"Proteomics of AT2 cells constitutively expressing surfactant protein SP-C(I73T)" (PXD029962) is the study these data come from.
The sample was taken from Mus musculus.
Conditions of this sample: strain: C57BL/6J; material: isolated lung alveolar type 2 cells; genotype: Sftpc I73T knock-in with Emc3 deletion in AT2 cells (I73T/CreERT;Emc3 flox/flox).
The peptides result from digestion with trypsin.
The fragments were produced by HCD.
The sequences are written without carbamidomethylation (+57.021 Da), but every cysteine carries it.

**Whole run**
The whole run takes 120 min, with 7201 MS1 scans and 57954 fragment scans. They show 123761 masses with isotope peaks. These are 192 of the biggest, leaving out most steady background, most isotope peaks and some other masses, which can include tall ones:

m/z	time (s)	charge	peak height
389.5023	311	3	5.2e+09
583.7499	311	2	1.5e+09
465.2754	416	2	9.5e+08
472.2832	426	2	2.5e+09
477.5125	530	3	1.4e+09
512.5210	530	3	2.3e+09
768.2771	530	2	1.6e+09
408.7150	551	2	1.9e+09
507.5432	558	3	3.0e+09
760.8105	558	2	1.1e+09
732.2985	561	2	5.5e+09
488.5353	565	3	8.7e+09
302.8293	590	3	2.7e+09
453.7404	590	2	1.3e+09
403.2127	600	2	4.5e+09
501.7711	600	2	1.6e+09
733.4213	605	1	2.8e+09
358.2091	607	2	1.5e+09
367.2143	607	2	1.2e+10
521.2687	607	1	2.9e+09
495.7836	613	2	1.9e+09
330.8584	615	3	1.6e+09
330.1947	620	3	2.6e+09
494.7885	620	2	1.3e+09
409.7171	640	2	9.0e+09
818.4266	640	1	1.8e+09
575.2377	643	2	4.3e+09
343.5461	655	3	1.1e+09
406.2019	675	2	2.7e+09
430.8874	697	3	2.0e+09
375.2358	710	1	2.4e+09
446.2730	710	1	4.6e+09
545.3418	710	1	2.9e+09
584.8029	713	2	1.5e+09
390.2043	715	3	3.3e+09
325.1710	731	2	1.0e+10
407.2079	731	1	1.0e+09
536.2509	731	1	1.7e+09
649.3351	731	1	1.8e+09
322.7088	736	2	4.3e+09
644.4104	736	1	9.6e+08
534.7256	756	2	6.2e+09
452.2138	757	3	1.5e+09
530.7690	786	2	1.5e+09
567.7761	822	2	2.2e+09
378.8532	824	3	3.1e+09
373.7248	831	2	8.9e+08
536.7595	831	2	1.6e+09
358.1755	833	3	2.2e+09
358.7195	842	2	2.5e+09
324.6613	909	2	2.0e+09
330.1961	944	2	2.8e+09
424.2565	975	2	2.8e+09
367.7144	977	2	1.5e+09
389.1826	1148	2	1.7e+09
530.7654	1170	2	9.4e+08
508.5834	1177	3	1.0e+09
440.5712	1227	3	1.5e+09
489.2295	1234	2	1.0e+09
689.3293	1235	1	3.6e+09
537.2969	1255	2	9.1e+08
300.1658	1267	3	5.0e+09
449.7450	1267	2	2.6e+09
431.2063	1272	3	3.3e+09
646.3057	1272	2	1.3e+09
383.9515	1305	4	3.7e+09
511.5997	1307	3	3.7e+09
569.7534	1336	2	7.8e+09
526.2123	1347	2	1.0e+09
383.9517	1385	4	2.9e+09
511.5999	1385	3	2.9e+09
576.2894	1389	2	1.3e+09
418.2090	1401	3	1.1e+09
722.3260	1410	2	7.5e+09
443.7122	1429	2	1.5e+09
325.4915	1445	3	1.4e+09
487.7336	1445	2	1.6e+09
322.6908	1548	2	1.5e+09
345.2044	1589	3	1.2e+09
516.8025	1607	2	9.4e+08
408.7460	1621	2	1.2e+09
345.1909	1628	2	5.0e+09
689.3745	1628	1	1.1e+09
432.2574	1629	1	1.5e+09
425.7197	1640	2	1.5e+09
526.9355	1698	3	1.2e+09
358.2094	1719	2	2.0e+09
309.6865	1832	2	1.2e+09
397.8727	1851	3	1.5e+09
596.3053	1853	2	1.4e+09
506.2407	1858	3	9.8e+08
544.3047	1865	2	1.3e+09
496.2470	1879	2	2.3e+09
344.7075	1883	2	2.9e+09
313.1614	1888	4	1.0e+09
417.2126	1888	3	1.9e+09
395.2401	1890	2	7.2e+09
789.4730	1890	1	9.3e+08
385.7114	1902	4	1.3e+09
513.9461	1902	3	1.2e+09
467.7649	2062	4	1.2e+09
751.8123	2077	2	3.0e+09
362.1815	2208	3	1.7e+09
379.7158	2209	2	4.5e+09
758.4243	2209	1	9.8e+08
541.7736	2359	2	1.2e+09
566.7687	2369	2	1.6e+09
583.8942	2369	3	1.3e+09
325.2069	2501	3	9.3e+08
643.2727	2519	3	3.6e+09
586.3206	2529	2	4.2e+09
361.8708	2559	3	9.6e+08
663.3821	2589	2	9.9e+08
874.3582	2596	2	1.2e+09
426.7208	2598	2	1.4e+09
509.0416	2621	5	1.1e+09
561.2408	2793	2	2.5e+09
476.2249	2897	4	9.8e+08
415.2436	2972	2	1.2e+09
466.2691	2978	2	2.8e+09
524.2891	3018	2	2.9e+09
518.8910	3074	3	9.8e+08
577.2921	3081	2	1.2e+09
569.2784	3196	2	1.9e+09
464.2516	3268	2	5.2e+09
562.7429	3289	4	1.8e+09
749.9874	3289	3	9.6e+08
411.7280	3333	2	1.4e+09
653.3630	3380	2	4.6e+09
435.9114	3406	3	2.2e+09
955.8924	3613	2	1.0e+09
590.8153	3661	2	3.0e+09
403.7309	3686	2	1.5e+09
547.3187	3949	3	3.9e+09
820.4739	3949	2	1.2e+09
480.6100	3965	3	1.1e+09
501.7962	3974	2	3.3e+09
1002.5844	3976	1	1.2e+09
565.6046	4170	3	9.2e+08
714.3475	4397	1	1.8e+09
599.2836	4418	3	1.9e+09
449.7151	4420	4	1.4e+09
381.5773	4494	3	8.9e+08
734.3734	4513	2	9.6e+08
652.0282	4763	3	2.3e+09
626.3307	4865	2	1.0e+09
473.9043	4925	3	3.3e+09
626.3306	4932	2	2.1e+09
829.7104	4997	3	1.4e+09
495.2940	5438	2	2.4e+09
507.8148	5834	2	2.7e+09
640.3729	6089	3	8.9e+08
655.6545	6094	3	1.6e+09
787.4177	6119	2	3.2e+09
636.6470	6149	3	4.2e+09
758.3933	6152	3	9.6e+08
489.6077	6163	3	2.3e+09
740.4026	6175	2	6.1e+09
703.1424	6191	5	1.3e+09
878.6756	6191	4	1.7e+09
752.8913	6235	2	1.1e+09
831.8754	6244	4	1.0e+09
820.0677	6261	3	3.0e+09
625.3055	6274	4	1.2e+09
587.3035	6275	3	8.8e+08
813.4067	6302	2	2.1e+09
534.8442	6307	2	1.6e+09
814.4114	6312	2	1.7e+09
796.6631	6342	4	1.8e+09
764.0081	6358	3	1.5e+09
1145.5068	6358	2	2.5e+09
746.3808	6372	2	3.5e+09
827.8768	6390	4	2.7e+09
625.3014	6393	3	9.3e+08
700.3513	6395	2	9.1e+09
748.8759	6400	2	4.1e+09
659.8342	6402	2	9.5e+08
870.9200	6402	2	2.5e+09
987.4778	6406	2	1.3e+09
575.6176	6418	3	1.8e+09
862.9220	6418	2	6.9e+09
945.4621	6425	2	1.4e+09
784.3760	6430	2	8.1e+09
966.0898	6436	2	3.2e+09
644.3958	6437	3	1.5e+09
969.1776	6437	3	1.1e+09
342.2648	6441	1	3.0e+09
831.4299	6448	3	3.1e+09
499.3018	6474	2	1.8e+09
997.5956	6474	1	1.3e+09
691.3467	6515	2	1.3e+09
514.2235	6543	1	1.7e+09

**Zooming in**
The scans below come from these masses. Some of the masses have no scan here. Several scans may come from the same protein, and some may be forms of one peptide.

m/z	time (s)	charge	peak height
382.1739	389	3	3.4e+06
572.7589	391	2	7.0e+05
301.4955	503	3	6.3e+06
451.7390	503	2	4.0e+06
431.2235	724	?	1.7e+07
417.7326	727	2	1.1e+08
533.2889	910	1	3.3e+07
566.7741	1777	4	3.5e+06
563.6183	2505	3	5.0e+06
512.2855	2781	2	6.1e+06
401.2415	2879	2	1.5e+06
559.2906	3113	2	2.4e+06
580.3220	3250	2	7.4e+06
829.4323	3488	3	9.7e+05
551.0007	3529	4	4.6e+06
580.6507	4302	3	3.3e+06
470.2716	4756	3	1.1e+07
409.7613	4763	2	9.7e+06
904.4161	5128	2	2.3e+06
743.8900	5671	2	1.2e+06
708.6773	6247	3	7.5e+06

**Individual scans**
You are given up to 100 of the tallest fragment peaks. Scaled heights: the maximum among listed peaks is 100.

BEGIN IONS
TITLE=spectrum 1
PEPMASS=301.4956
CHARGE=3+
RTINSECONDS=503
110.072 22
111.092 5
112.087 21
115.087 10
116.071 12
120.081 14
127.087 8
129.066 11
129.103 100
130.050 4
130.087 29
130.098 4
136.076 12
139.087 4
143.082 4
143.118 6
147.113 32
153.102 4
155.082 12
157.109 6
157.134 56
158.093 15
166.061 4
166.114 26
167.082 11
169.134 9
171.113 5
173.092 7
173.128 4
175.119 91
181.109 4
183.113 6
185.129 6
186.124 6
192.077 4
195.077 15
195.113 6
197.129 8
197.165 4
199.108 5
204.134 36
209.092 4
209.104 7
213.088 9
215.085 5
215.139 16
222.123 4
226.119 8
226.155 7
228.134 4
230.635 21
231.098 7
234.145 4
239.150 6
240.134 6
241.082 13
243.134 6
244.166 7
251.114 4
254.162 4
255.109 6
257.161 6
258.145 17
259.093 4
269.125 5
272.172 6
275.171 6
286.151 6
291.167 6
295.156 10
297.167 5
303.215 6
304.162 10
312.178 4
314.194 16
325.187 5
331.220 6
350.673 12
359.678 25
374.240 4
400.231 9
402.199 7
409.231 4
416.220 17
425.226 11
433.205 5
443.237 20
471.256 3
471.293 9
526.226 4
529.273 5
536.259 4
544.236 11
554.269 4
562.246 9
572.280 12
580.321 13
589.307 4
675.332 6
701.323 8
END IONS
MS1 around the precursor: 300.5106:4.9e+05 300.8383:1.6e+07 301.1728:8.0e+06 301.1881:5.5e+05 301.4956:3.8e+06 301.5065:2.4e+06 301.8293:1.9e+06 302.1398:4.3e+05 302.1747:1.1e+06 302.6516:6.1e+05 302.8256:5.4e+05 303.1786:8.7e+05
Identified fragments:
| m/z | ion |
|---|---|
| 175.119 | y1 +R |
| 331.220 | y2 +R |
| 166.114 | y2++ |
| 230.635 | y3++ +E |
| 589.307 | y4 +E |
| 295.156 | y4++ |
| 359.678 | y5++ +E |
| 416.220 | y6++ +L |
| 185.129 | b2 +AL |
| 157.109 | y1-H2O |
| 158.093 | y1-NH3 |
| 314.194 | y2-NH3 |
| 443.237 | y3-NH3 |
| 222.123 | y3-NH3++ |
| 572.280 | y4-NH3 |
| 286.151 | y4-H2O++ |
| 701.323 | y5-NH3 |
| 350.673 | y5-H2O++ |
| 157.134 | a2 |
| 544.236 | internal-EEER |
| 112.087 | imm. R-NH3 |
Peptide call: ALEEERR (99%)

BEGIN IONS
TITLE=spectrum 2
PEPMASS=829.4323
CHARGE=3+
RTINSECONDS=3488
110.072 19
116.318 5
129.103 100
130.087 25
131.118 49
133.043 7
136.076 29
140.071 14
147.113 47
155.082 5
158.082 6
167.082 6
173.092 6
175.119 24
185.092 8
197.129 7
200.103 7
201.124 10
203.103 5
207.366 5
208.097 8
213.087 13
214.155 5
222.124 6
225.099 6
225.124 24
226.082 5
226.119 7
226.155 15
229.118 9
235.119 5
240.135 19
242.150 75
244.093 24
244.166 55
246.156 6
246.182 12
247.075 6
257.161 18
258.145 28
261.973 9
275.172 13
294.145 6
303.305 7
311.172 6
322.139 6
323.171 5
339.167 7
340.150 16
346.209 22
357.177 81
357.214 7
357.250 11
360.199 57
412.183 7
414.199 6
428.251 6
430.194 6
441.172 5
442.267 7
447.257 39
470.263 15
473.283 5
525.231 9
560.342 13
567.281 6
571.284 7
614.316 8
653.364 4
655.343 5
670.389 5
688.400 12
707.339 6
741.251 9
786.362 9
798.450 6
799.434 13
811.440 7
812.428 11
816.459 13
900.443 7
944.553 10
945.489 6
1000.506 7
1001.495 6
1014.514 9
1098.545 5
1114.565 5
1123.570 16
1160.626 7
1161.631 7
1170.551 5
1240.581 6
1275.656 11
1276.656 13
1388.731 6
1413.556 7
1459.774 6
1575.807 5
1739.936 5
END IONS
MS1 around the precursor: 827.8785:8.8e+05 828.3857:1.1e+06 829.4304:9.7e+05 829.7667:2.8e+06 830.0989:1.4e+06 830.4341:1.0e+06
Identified fragments:
| m/z | ion |
|---|---|
| 147.113 | y1 +K |
| 275.172 | y2 +Q |
| 346.209 | y3 +A |
| 447.257 | y4 +T |
| 560.342 | y5 +I |
| 688.400 | y6 +Q |
| 816.459 | y7 +Q |
| 944.553 | y8 +K |
| 1160.626 | y10 +SE |
| 1275.656 | y11 +D |
| 1388.731 | y12 +L |
| 1459.774 | y13 +A |
| 242.150 | b2 +LQ |
| 357.177 | b3 +D |
| 470.263 | b4 +L |
| 655.343 | b6 +QG |
| 1098.545 | b10 |
| 129.103 | y1-H2O |
| 130.087 | y1-NH3 |
| 257.161 | y2-H2O |
| 258.145 | y2-NH3 |
| 670.389 | y6-H2O |
| 798.450 | y7-H2O |
| 799.434 | y7-NH3 |
| 1000.506 | y18-NH3++ |
| 1114.565 | y20-NH3++ |
| 225.124 | b2-NH3 |
| 339.167 | b3-H2O |
| 340.150 | b3-NH3 |
| 214.155 | a2 |
| 442.267 | a4 |
| 414.199 | internal-DLQG |
| 428.251 | internal-KDAL |
| 430.194 | internal-GEKD |
| 1161.631 | y10 13C |
| 1276.656 | y11 13C |
Peptide call: LQDLQGEKDALDSEKQQITAQK (99%)

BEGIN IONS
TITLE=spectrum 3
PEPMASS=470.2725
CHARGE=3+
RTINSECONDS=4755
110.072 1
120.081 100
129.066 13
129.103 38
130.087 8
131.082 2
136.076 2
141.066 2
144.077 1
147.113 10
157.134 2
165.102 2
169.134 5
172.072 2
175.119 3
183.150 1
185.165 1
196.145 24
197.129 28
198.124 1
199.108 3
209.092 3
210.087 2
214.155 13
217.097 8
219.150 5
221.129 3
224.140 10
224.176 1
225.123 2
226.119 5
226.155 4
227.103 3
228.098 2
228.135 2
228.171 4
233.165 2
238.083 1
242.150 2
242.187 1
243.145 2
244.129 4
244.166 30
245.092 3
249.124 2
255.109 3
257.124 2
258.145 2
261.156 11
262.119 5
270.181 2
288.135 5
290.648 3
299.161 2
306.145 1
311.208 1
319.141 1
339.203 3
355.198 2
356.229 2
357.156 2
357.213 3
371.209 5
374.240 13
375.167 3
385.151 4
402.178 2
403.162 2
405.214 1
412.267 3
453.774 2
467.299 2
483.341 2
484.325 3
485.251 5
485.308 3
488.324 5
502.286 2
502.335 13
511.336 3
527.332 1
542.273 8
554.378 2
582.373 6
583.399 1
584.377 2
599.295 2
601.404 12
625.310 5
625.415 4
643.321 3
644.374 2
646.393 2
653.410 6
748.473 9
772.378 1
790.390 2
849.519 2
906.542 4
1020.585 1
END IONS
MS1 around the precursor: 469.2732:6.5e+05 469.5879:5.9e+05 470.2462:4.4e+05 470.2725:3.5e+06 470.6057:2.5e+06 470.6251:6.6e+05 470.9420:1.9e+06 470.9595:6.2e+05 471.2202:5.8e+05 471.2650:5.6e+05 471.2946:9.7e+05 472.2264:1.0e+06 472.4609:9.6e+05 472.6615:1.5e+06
Identified fragments:
| m/z | ion |
|---|---|
| 147.113 | y1 +K |
| 261.156 | y2 +N |
| 131.082 | y2++ |
| 374.240 | y3 +L |
| 502.335 | y4 +K |
| 601.404 | y5 +V |
| 748.473 | y6 +F |
| 849.519 | y7 +T |
| 906.542 | y8 +G |
| 453.774 | y8++ |
| 1020.585 | y9 +N |
| 242.150 | b2 +QI |
| 129.103 | y1-H2O |
| 130.087 | y1-NH3 |
| 243.145 | y2-H2O |
| 244.129 | y2-NH3 |
| 356.229 | y3-H2O |
| 357.213 | y3-NH3 |
| 484.325 | y4-H2O |
| 485.308 | y4-NH3 |
| 584.377 | y5-NH3 |
| 502.286 | y9-NH3++ |
| 224.140 | b2-H2O |
| 225.123 | b2-NH3 |
| 371.209 | b3-H2O |
| 485.251 | b4-H2O |
| 542.273 | b5-H2O |
| 643.321 | b6-H2O |
| 790.390 | b7-H2O |
| 214.155 | a2 |
| 144.077 | internal-NG-CO |
| 172.072 | internal-NG |
| 221.129 | internal-TF-CO |
| 228.135 | internal-LN |
| 228.171 | internal-VK |
| 242.187 | internal-KL |
| 249.124 | internal-TF |
| 262.119 | internal-FN |
| 288.135 | internal-GTF-H2O |
| 306.145 | internal-GTF |
| 319.141 | internal-FNG |
| 405.214 | internal-GTFV |
| 488.324 | internal-FVKL |
| 120.081 | imm. F |
Peptide call: QIFNGTFVKLNK (99%)

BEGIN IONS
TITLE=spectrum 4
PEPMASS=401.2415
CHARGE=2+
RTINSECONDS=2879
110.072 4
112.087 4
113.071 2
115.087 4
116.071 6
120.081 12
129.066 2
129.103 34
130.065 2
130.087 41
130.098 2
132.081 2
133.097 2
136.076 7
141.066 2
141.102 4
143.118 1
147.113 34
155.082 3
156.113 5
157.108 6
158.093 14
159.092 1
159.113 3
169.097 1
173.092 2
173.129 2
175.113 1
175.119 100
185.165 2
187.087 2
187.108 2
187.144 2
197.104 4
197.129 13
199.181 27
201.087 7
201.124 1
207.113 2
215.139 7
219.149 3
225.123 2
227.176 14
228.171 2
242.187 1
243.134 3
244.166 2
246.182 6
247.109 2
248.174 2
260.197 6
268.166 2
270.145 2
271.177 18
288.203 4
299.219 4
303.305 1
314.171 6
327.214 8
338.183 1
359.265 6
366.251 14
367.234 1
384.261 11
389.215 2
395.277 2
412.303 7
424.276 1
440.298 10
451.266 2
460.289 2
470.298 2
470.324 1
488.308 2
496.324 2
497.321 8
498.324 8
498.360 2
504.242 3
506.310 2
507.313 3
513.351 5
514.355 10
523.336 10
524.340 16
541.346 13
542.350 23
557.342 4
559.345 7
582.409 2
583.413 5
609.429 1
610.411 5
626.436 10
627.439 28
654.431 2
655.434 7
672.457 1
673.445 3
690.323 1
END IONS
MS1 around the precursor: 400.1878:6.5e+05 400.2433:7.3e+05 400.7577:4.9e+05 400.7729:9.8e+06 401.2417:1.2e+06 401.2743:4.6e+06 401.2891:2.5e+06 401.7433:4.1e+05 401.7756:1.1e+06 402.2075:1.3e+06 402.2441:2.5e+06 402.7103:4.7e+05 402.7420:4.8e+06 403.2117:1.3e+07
Identified fragments:
| m/z | ion |
|---|---|
| 147.113 | y1 +K |
| 246.182 | y2 +V |
| 359.265 | y3 +L |
| 488.308 | y4 +E |
| 559.345 | y5 +A |
| 243.134 | b2 +EL |
| 314.171 | b3 +A |
| 129.103 | y1-H2O |
| 130.087 | y1-NH3 |
| 228.171 | y2-H2O |
| 470.298 | y4-H2O |
| 225.123 | b2-H2O |
| 215.139 | a2 |
Peptide call: ELAELVK (70%); alternatively another sequence or form (30%)
Further peaks fit a co-eluting peptide: RGILTLK [z=2] - y2 260.197, b3 327.214, b4 440.298, b5 541.346, b6 654.431

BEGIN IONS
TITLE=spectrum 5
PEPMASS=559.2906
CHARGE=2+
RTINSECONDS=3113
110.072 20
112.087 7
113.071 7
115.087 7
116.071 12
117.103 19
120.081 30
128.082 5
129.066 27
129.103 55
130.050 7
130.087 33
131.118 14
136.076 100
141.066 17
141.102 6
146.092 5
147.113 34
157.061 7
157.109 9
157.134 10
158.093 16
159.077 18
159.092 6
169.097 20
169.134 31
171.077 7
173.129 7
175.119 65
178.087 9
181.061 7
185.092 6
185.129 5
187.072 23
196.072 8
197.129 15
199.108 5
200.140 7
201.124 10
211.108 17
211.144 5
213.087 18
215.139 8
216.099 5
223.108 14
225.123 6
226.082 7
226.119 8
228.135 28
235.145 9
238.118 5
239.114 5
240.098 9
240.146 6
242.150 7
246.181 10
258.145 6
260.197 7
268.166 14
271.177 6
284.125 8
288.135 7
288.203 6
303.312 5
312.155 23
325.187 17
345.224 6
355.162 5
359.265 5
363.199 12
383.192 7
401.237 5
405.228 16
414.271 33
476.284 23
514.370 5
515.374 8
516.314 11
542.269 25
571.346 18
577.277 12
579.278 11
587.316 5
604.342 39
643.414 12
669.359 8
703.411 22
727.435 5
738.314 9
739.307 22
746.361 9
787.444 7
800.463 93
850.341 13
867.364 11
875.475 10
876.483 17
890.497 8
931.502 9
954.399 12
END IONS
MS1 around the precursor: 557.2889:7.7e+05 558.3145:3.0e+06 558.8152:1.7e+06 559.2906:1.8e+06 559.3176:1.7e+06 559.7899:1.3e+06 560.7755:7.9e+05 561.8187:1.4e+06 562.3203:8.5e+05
Identified fragments:
| m/z | ion |
|---|---|
| 175.119 | y1 +R |
| 363.199 | y3 +TS |
| 476.284 | y4 +L |
| 604.342 | y5 +Q |
| 703.411 | y6 +V |
| 800.463 | y7 +P |
| 931.502 | y8 +M |
| 187.072 | b2 +GE |
| 157.109 | y1-H2O |
| 158.093 | y1-NH3 |
| 587.316 | y5-NH3 |
| 159.077 | a2 |
| 325.187 | internal-PVQ |
| 112.087 | imm. R-NH3 |
Peptide call: GEMPVQLTSR (99%)

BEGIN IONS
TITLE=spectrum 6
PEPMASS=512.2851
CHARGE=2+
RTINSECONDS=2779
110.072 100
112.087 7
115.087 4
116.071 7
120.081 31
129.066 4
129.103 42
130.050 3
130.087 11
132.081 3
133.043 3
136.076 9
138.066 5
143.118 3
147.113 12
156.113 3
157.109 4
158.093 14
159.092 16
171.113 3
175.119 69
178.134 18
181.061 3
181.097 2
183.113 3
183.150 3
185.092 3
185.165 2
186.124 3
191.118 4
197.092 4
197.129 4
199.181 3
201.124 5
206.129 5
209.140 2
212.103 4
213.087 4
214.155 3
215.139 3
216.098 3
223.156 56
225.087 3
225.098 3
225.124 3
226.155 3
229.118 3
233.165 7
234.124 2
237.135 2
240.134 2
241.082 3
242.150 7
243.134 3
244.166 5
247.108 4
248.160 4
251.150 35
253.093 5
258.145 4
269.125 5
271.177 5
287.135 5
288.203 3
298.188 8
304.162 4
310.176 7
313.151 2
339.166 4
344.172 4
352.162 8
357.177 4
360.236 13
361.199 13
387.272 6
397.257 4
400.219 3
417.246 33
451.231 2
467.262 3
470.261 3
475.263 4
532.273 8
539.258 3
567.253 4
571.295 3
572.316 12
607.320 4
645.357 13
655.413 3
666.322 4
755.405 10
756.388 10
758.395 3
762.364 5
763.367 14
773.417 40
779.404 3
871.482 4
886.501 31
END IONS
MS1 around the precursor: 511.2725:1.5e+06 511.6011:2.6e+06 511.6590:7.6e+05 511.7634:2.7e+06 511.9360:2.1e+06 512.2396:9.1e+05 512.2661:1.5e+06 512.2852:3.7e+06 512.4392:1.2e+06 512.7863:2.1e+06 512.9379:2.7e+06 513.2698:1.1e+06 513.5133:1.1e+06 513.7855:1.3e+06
Identified fragments:
| m/z | ion |
|---|---|
| 175.119 | y1 +R |
| 304.162 | y2 +E |
| 417.246 | y3 +I |
| 532.273 | y4 +D |
| 645.357 | y5 +I |
| 773.417 | y6 +Q |
| 886.501 | y7 +L |
| 251.150 | b2 +HL |
| 607.320 | b5 +QID |
| 157.109 | y1-H2O |
| 158.093 | y1-NH3 |
| 287.135 | y2-NH3 |
| 400.219 | y3-NH3 |
| 755.405 | y6-H2O |
| 756.388 | y6-NH3 |
| 361.199 | b3-H2O |
| 475.263 | b4-NH3 |
| 223.156 | a2 |
| 201.124 | internal-ID-CO |
| 214.155 | internal-LQ-CO |
| 215.139 | internal-IE-CO |
| 225.124 | internal-IE-H2O |
| 229.118 | internal-ID |
| 242.150 | internal-LQ |
| 243.134 | internal-IE |
| 357.177 | internal-QID |
| 470.261 | internal-LQID |
| 110.072 | imm. H |
| 112.087 | imm. R-NH3 |
Peptide call: HLQIDIER (99%)

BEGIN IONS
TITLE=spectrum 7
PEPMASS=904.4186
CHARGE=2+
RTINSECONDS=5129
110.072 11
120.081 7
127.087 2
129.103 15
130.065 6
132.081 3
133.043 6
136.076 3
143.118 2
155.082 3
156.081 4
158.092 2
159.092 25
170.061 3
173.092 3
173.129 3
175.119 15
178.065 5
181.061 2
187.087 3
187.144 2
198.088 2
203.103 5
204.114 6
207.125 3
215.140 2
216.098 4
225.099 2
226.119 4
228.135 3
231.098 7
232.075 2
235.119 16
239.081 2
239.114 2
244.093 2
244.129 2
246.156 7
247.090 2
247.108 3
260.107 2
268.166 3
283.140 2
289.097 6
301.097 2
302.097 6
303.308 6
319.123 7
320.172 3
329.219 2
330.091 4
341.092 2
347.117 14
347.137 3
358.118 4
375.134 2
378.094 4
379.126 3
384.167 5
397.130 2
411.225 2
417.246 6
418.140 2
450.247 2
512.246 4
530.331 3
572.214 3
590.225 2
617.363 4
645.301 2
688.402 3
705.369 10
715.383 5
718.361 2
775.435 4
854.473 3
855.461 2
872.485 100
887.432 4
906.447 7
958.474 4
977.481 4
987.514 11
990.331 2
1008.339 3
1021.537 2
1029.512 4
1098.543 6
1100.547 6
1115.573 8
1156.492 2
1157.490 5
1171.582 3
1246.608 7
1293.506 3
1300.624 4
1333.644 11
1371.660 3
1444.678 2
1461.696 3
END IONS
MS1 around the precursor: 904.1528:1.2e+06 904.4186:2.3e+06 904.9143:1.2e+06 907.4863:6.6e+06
Identified fragments:
| m/z | ion |
|---|---|
| 175.119 | y1 +R |
| 417.246 | y3 +LE |
| 530.331 | y4 +L |
| 617.363 | y5 +S |
| 688.402 | y6 +A |
| 775.435 | y7 +S |
| 872.485 | y8 +P |
| 987.514 | y9 +D |
| 1115.573 | y10 +Q |
| 1246.608 | y11 +M |
| 1333.644 | y12 +S |
| 1461.696 | y13 +Q |
| 347.117 | b2 +WC |
| 158.092 | y1-NH3 |
| 854.473 | y8-H2O |
| 855.461 | y8-NH3 |
| 1098.543 | y10-NH3 |
| 1444.678 | y13-NH3 |
| 319.123 | a2 |
| 198.088 | internal-QS-H2O |
| 216.098 | internal-QS |
| 244.093 | internal-QD |
| 260.107 | internal-MQ |
| 289.097 | internal-CQ |
| 347.137 | internal-QSM |
| 375.134 | internal-MQD |
| 133.043 | imm. C(cam) |
| 159.092 | imm. W |
Peptide call: WCQSMQDPSASLLER (90%)

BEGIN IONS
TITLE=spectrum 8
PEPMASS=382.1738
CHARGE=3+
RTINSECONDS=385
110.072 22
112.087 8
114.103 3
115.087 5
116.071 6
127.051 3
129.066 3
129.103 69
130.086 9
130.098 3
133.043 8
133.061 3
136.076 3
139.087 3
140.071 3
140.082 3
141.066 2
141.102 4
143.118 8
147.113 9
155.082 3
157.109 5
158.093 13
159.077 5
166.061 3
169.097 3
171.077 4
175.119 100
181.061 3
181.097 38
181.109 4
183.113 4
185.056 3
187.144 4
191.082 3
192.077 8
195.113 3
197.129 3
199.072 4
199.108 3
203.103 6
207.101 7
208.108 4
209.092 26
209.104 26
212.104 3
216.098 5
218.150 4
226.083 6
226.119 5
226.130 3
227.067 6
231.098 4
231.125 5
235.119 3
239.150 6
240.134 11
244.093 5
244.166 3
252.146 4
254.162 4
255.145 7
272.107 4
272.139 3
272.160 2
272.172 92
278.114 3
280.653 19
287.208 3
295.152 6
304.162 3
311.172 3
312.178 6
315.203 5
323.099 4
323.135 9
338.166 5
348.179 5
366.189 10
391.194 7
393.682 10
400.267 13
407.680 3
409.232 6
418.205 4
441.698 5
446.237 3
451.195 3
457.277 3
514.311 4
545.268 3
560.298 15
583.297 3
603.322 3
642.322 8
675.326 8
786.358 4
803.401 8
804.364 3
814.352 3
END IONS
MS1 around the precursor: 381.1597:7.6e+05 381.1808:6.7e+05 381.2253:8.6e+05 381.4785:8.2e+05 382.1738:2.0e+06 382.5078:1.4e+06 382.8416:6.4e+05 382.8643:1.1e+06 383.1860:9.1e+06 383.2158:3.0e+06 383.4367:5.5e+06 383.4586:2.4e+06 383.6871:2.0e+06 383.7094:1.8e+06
Identified fragments:
| m/z | ion |
|---|---|
| 175.119 | y1 +R |
| 272.172 | y2 +P |
| 400.267 | y3 +K |
| 560.298 | y4 +C |
| 280.653 | y4++ |
| 675.326 | y5 +D |
| 338.166 | y5++ |
| 804.364 | y6 +E |
| 157.109 | y1-H2O |
| 158.093 | y1-NH3 |
| 254.162 | y2-H2O |
| 255.145 | y2-NH3 |
| 272.139 | y4-NH3++ |
| 786.358 | y6-H2O |
| 393.682 | y6-H2O++ |
| 451.195 | y7-NH3++ |
| 209.092 | b2-H2O |
| 323.135 | b3-H2O |
| 199.108 | a2 |
| 112.087 | imm. R-NH3 |
| 133.043 | imm. C(cam) |
Peptide call: EPNEDCKPR (99%)

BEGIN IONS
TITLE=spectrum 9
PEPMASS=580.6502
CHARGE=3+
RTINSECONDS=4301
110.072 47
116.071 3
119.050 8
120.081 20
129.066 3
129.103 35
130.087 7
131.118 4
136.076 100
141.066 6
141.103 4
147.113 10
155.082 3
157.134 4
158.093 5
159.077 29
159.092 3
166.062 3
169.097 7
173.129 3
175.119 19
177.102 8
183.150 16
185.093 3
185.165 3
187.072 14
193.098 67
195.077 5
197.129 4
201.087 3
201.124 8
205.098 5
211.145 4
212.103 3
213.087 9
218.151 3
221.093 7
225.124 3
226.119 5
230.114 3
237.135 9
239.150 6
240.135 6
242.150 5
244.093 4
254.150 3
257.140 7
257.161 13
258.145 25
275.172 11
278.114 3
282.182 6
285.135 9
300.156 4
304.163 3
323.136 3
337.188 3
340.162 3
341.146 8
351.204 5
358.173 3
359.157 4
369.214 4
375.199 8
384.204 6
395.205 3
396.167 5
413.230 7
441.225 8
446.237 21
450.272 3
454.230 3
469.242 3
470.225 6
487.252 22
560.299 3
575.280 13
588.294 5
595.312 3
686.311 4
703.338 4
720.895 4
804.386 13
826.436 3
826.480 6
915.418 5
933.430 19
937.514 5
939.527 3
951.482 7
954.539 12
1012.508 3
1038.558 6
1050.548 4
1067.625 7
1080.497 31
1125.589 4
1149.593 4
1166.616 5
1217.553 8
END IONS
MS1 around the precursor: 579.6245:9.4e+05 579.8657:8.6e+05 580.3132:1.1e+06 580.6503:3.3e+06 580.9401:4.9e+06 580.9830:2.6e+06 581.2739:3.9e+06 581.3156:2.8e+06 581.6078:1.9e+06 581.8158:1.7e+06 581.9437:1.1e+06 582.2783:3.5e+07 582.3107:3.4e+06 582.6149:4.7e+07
Identified fragments:
| m/z | ion |
|---|---|
| 147.113 | y1 +K |
| 275.172 | y2 +Q |
| 487.252 | y4 +PD |
| 720.895 | y12++ |
| 187.072 | b2 +DA |
| 300.156 | b3 +L |
| 1012.508 | b9 |
| 1125.589 | b10 +L |
| 129.103 | y1-H2O |
| 130.087 | y1-NH3 |
| 257.161 | y2-H2O |
| 258.145 | y2-NH3 |
| 469.242 | y4-H2O |
| 470.225 | y4-NH3 |
| 159.077 | a2 |
Peptide call: DALQAVREELKPDQK (99%)
Further peaks fit a co-eluting peptide: GYGFVHFETQEAAER [z=3] - y1 175.119, b2 221.093, b3 278.114, y2 304.163, y3 375.199, y4 446.237, y5 575.280, y6 703.338, y7 804.386, y8 933.430, y9 1080.497, y10 1217.553

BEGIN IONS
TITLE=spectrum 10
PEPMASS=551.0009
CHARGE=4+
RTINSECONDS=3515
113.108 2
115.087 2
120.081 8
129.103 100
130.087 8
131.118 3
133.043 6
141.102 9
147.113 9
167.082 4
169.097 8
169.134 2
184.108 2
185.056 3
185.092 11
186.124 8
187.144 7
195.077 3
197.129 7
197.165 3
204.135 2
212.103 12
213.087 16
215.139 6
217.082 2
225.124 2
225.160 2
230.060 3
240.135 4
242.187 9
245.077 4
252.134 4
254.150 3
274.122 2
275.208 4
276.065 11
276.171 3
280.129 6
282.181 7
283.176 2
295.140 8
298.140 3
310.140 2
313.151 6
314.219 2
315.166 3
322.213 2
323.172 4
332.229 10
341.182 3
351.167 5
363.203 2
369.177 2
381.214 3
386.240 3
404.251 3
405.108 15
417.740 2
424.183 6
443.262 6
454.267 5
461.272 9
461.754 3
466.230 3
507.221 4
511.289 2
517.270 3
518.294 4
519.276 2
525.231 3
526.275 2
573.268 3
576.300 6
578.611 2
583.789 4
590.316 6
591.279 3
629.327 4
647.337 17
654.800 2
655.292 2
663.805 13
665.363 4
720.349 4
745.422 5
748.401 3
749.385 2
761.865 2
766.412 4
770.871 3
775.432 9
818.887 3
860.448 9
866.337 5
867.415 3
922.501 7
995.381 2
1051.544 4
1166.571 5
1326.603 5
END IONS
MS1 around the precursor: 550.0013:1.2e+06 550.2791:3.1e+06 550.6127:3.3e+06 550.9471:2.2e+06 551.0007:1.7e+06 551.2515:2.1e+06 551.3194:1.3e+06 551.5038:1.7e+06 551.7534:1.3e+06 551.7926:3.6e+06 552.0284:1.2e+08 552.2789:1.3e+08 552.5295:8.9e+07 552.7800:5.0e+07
Identified fragments: nothing assigned
Peptide call: not identified

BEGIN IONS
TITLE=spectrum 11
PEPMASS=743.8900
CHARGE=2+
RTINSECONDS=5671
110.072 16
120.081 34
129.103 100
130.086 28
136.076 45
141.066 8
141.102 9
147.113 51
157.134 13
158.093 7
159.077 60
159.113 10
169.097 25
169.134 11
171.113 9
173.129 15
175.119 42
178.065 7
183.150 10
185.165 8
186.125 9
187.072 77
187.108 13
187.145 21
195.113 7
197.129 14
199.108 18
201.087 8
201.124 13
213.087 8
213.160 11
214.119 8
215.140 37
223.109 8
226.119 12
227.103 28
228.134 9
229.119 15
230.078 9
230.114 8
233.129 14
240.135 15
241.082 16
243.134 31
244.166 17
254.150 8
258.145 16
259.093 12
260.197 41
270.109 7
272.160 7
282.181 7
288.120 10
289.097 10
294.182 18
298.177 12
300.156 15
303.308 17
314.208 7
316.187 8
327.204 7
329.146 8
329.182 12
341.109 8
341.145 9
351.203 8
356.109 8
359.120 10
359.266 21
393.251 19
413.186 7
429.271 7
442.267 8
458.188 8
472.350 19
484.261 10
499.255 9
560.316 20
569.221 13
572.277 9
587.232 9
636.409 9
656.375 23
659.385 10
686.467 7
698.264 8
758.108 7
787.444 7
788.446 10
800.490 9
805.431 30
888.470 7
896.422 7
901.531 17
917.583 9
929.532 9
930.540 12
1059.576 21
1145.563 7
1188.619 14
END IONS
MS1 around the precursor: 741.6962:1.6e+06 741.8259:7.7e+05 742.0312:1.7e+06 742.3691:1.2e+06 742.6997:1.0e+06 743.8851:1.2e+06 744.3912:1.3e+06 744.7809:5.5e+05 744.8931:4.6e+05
Identified fragments: nothing assigned
Peptide call: not identified

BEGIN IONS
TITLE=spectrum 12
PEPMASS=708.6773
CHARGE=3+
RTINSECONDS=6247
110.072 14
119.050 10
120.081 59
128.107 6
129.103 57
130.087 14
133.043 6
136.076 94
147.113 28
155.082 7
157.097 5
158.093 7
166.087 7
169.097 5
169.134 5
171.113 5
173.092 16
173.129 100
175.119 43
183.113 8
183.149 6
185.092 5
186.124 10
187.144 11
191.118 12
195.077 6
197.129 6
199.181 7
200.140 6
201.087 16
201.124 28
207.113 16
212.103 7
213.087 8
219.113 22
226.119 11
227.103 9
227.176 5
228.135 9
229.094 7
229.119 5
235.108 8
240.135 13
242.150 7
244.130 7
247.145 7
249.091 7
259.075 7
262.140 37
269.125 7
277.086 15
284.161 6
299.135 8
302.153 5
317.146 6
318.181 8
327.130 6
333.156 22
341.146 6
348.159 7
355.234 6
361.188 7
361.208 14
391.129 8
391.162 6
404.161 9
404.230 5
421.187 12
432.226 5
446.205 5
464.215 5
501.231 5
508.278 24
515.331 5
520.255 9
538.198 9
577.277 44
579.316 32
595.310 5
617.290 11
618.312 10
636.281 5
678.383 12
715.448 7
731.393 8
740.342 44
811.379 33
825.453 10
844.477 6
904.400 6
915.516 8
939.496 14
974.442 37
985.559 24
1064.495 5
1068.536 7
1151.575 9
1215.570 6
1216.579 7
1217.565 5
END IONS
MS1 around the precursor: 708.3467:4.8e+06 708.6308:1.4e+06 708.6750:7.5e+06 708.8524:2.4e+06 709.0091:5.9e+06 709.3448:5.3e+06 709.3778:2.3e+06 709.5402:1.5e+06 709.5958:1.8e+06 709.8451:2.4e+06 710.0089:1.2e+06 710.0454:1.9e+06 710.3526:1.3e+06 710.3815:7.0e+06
Identified fragments:
| m/z | ion |
|---|---|
| 175.119 | y1 +R |
| 421.187 | y3 +MD |
| 520.255 | y4 +V |
| 577.277 | y5 +G |
| 740.342 | y6 +Y |
| 811.379 | y7 +A |
| 974.442 | y8 +Y |
| 1217.565 | y11 +GSV |
| 201.124 | b2 +IS |
| 158.093 | y1-NH3 |
| 404.161 | y3-NH3 |
| 183.113 | b2-H2O |
| 240.135 | b3-H2O |
| 173.129 | a2 |
| 226.119 | internal-SVG-H2O |
| 244.130 | internal-SVG |
| 317.146 | internal-SGTA |
| 120.081 | imm. F |
| 136.076 | imm. Y |
Peptide call: ISGTAFSVGSGSVYAYGVMDR (90%)

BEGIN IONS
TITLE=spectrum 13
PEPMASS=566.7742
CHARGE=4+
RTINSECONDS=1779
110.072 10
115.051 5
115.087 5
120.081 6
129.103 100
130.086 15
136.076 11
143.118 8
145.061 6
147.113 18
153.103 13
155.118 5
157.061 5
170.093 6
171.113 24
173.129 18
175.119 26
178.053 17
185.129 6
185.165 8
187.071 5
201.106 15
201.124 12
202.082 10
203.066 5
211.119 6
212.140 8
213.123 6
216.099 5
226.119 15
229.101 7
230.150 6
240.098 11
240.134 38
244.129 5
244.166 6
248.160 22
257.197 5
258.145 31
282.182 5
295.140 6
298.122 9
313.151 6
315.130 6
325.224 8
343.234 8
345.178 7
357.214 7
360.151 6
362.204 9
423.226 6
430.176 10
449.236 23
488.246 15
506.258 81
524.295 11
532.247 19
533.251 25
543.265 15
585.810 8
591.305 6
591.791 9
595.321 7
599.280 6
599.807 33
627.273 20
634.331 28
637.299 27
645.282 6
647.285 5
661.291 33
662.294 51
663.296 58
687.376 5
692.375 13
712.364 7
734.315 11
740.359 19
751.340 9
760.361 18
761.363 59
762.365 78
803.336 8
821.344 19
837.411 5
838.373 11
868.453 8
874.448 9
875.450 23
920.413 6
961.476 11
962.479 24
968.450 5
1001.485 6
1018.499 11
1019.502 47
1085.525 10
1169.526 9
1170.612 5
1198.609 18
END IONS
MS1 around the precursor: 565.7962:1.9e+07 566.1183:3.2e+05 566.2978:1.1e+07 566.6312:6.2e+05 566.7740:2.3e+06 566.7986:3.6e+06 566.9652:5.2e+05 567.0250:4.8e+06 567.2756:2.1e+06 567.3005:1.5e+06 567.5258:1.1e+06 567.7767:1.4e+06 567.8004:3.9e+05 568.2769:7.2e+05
Identified fragments:
| m/z | ion |
|---|---|
| 147.113 | y1 +K |
| 248.160 | y2 +T |
| 362.204 | y3 +N |
| 449.236 | y4 +S |
| 506.258 | y5 +G |
| 637.299 | y6 +M |
| 751.340 | y7 +N |
| 838.373 | y8 +S |
| 203.066 | b2 +SD |
| 1085.525 | b9 |
| 543.265 | b9++ |
| 1198.609 | b10 +I |
| 599.807 | b10++ |
| 129.103 | y1-H2O |
| 130.086 | y1-NH3 |
| 230.150 | y2-H2O |
| 345.178 | y3-NH3 |
| 488.246 | y5-H2O |
| 734.315 | y7-NH3 |
| 821.344 | y8-NH3 |
| 313.151 | b3-H2O |
| 1170.612 | a10 |
| 360.151 | internal-GSNT |
| 430.176 | internal-PMSN |
| 627.273 | internal-PDREE |
| 740.359 | internal-PDREEI |
Peptide call: SDKKPDREEIPMSNMGSNTK (99%)
Further peaks fit a co-eluting peptide: LGSLVENNER [z=2] - b2 171.113, y1 175.119, b3 258.145, y4 532.247, y5 661.291, y6 760.361

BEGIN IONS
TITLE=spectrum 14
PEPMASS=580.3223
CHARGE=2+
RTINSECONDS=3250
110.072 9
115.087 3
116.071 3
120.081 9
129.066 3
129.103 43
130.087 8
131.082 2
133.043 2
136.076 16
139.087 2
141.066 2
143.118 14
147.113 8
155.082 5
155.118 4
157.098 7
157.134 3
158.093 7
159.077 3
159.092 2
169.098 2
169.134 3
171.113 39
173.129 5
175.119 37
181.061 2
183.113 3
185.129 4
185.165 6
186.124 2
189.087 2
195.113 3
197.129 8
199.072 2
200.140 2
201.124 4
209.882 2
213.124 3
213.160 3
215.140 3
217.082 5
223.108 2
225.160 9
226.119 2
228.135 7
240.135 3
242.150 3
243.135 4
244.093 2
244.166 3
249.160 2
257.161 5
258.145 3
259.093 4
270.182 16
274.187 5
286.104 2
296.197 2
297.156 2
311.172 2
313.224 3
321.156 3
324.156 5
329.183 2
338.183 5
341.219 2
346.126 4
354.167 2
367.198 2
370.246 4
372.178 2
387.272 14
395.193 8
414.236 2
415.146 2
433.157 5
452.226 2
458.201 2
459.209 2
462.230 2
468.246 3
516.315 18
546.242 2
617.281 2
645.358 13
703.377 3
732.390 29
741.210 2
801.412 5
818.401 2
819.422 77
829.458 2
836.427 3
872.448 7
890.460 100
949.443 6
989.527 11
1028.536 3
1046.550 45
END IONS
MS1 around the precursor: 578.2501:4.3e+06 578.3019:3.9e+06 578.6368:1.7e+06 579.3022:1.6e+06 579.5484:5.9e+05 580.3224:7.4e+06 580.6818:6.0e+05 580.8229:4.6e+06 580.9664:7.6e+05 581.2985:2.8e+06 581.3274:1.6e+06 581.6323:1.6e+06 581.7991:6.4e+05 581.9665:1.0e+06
Identified fragments:
| m/z | ion |
|---|---|
| 175.119 | y1 +R |
| 274.187 | y2 +V |
| 387.272 | y3 +L |
| 516.315 | y4 +E |
| 645.358 | y5 +E |
| 732.390 | y6 +S |
| 819.422 | y7 +S |
| 890.460 | y8 +A |
| 989.527 | y9 +V |
| 1046.550 | y10 +G |
| 171.113 | b2 +IG |
| 270.182 | b3 +V |
| 341.219 | b4 +A |
| 158.093 | y1-NH3 |
| 257.161 | y2-NH3 |
| 370.246 | y3-NH3 |
| 801.412 | y7-H2O |
| 872.448 | y8-H2O |
| 1028.536 | y10-H2O |
| 143.118 | a2 |
| 313.224 | a4 |
| 129.103 | internal-GV-CO |
| 131.082 | internal-AS-CO |
| 141.066 | internal-AS-H2O |
| 157.098 | internal-GV |
| 159.077 | internal-AS |
| 185.165 | internal-LV-CO |
| 189.087 | internal-SE-CO |
| 199.072 | internal-SE-H2O |
| 213.160 | internal-LV |
| 215.140 | internal-EL-CO |
| 217.082 | internal-SE |
| 228.135 | internal-GVA |
| 240.135 | internal-VAS-H2O |
| 243.135 | internal-EL |
| 258.145 | internal-VAS |
| 259.093 | internal-EE |
| 346.126 | internal-SEE |
| 354.167 | internal-EEL-H2O |
| 372.178 | internal-EEL |
| 433.157 | internal-SSEE |
| 459.209 | internal-SEEL |
Peptide call: IGVASSEELVR (99%)

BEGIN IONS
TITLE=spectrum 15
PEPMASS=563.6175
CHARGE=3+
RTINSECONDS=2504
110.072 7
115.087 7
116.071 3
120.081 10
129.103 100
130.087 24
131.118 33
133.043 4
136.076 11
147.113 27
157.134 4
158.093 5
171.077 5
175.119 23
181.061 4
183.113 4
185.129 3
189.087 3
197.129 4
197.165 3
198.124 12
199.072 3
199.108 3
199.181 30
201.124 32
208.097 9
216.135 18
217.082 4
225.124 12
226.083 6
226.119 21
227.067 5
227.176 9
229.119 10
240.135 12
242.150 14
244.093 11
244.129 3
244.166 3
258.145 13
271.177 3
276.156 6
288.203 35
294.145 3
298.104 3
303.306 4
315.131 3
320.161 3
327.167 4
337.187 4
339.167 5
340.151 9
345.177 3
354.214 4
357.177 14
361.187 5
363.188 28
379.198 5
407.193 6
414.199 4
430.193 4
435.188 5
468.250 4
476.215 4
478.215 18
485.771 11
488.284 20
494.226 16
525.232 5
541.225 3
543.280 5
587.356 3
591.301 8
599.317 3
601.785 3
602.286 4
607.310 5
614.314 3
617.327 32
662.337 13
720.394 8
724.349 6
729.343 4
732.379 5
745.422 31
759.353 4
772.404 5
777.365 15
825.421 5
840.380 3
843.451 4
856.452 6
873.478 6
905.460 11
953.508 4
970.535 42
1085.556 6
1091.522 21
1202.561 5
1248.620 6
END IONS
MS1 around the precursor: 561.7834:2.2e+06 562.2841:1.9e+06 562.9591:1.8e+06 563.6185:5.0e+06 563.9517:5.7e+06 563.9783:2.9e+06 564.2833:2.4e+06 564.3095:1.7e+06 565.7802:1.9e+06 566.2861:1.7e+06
Against scan 2, this peptide measures about 797.44 Da lighter. Recurring here: scan 2's b2, b3 and y1. Moved by the same mass: that scan's y10 to 363.188 (y3 here), y11 to 478.215 (y4 here), y12 to 591.301 (y5 here), y13 to 662.337 (y6 here).
Identified fragments:
| m/z | ion |
|---|---|
| 147.113 | y1 +K |
| 276.156 | y2 +E |
| 363.188 | y3 +S |
| 478.215 | y4 +D |
| 591.301 | y5 +L |
| 662.337 | y6 +A |
| 777.365 | y7 +D |
| 905.460 | y8 +K |
| 1091.522 | y10 +GE |
| 724.349 | y13++ +DLQ |
| 242.150 | b2 +LQ |
| 357.177 | b3 +D |
| 129.103 | y1-H2O |
| 130.087 | y1-NH3 |
| 258.145 | y2-H2O |
| 345.177 | y3-H2O |
| 759.353 | y7-H2O |
| 1202.561 | y11-NH3 |
| 601.785 | y11-NH3++ |
| 225.124 | b2-NH3 |
| 339.167 | b3-H2O |
| 340.151 | b3-NH3 |
| 315.131 | internal-QGE |
| 414.199 | internal-DLQG |
| 430.193 | internal-GEKD |
| 602.286 | y11-NH3++ 13C |
Peptide call: LQDLQGEKDALDSEK (99%)
Further peaks fit a co-eluting peptide: LLSKYDPQKEAELR [z=3] - y1 175.119, b2 227.176, y2 288.203, y4 488.284, y5 617.327, b6 720.394, y6 745.422, y7 873.478, y8 970.535, y9 1085.556, y10 1248.620

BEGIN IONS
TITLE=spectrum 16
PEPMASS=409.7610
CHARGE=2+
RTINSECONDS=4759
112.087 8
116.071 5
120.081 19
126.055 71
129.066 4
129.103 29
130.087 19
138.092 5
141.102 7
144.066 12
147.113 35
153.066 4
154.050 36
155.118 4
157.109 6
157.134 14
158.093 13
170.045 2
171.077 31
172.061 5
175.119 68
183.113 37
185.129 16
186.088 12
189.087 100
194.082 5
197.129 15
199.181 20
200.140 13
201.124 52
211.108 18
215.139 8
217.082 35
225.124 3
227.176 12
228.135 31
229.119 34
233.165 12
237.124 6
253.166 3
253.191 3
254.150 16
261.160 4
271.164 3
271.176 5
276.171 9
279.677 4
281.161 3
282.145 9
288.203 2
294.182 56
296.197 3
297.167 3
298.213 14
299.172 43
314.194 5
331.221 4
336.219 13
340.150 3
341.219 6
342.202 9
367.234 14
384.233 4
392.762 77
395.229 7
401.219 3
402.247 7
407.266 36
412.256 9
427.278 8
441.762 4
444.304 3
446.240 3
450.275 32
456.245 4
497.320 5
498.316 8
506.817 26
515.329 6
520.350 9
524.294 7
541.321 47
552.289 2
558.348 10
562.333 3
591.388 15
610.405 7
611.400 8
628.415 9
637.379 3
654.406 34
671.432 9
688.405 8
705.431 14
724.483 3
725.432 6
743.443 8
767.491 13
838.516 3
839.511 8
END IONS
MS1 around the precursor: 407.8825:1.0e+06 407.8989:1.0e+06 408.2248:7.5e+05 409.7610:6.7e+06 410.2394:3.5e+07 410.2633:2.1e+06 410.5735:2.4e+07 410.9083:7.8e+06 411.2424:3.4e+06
Identified fragments:
| m/z | ion |
|---|---|
| 147.113 | y1 +K |
| 294.182 | y2 +F |
| 407.266 | y3 +L |
| 520.350 | y4 +I |
| 591.388 | y5 +A |
| 296.197 | y5++ |
| 705.431 | y6 +N |
| 228.135 | b2 +LN |
| 299.172 | b3 +A |
| 412.256 | b4 +I |
| 129.103 | y1-H2O |
| 130.087 | y1-NH3 |
| 276.171 | y2-H2O |
| 688.405 | y6-NH3 |
| 211.108 | b2-NH3 |
| 281.161 | b3-H2O |
| 282.145 | b3-NH3 |
| 395.229 | b4-NH3 |
| 200.140 | a2 |
| 271.176 | a3 |
| 298.213 | internal-AIL |
| 120.081 | imm. F |
Peptide call: LNAILFK (99%)

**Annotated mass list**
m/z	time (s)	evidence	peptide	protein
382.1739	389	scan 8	EPNEDCKPR	Ctnnd1
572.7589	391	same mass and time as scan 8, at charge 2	EPNEDCKPR	Ctnnd1
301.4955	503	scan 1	ALEEERR	Ctnnd1 (or a close relative)
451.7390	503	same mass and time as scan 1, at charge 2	ALEEERR	Ctnnd1 (or a close relative)
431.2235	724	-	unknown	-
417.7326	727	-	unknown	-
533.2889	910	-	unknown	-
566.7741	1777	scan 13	SDKKPDREEIPMSNMGSNTK	Ctnnd1
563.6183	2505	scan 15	LQDLQGEKDALDSEK	Diaph1
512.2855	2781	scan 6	HLQIDIER	Diaph1
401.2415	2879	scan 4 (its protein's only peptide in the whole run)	ELAELVK (uncertain)	Kcnt2 (or a close relative), if the peptide is right (rests on one peptide)
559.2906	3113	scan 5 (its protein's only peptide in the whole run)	GEMPVQLTSR	Ankrd40 (rests on one peptide)
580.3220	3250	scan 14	IGVASSEELVR	Snap29
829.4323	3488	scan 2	LQDLQGEKDALDSEKQQITAQK	Diaph1
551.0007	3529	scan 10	unknown	-
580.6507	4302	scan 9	DALQAVREELKPDQK	Srp68
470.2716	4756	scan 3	QIFNGTFVKLNK	Rpl7
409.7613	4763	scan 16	LNAILFK	Diaph1
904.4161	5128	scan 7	WCQSMQDPSASLLER	Crot
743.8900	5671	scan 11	unknown	-
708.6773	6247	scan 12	ISGTAFSVGSGSVYAYGVMDR	Psmb5

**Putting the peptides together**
- Scans 1, 8 and 13: 3 peptides of Catenin delta-1 (Ctnnd1, P30999). These scans cover residues 29-35, 511-519 and 879-898 of its 938 residues. 1 of the peptides could also come from a close relative.
- Scans 2, 6, 15 and 16: 4 peptides of Protein diaphanous homolog 1 (Diaph1, O08808). These scans cover residues 447-454, 504-525 and 920-926 of its 1255 residues.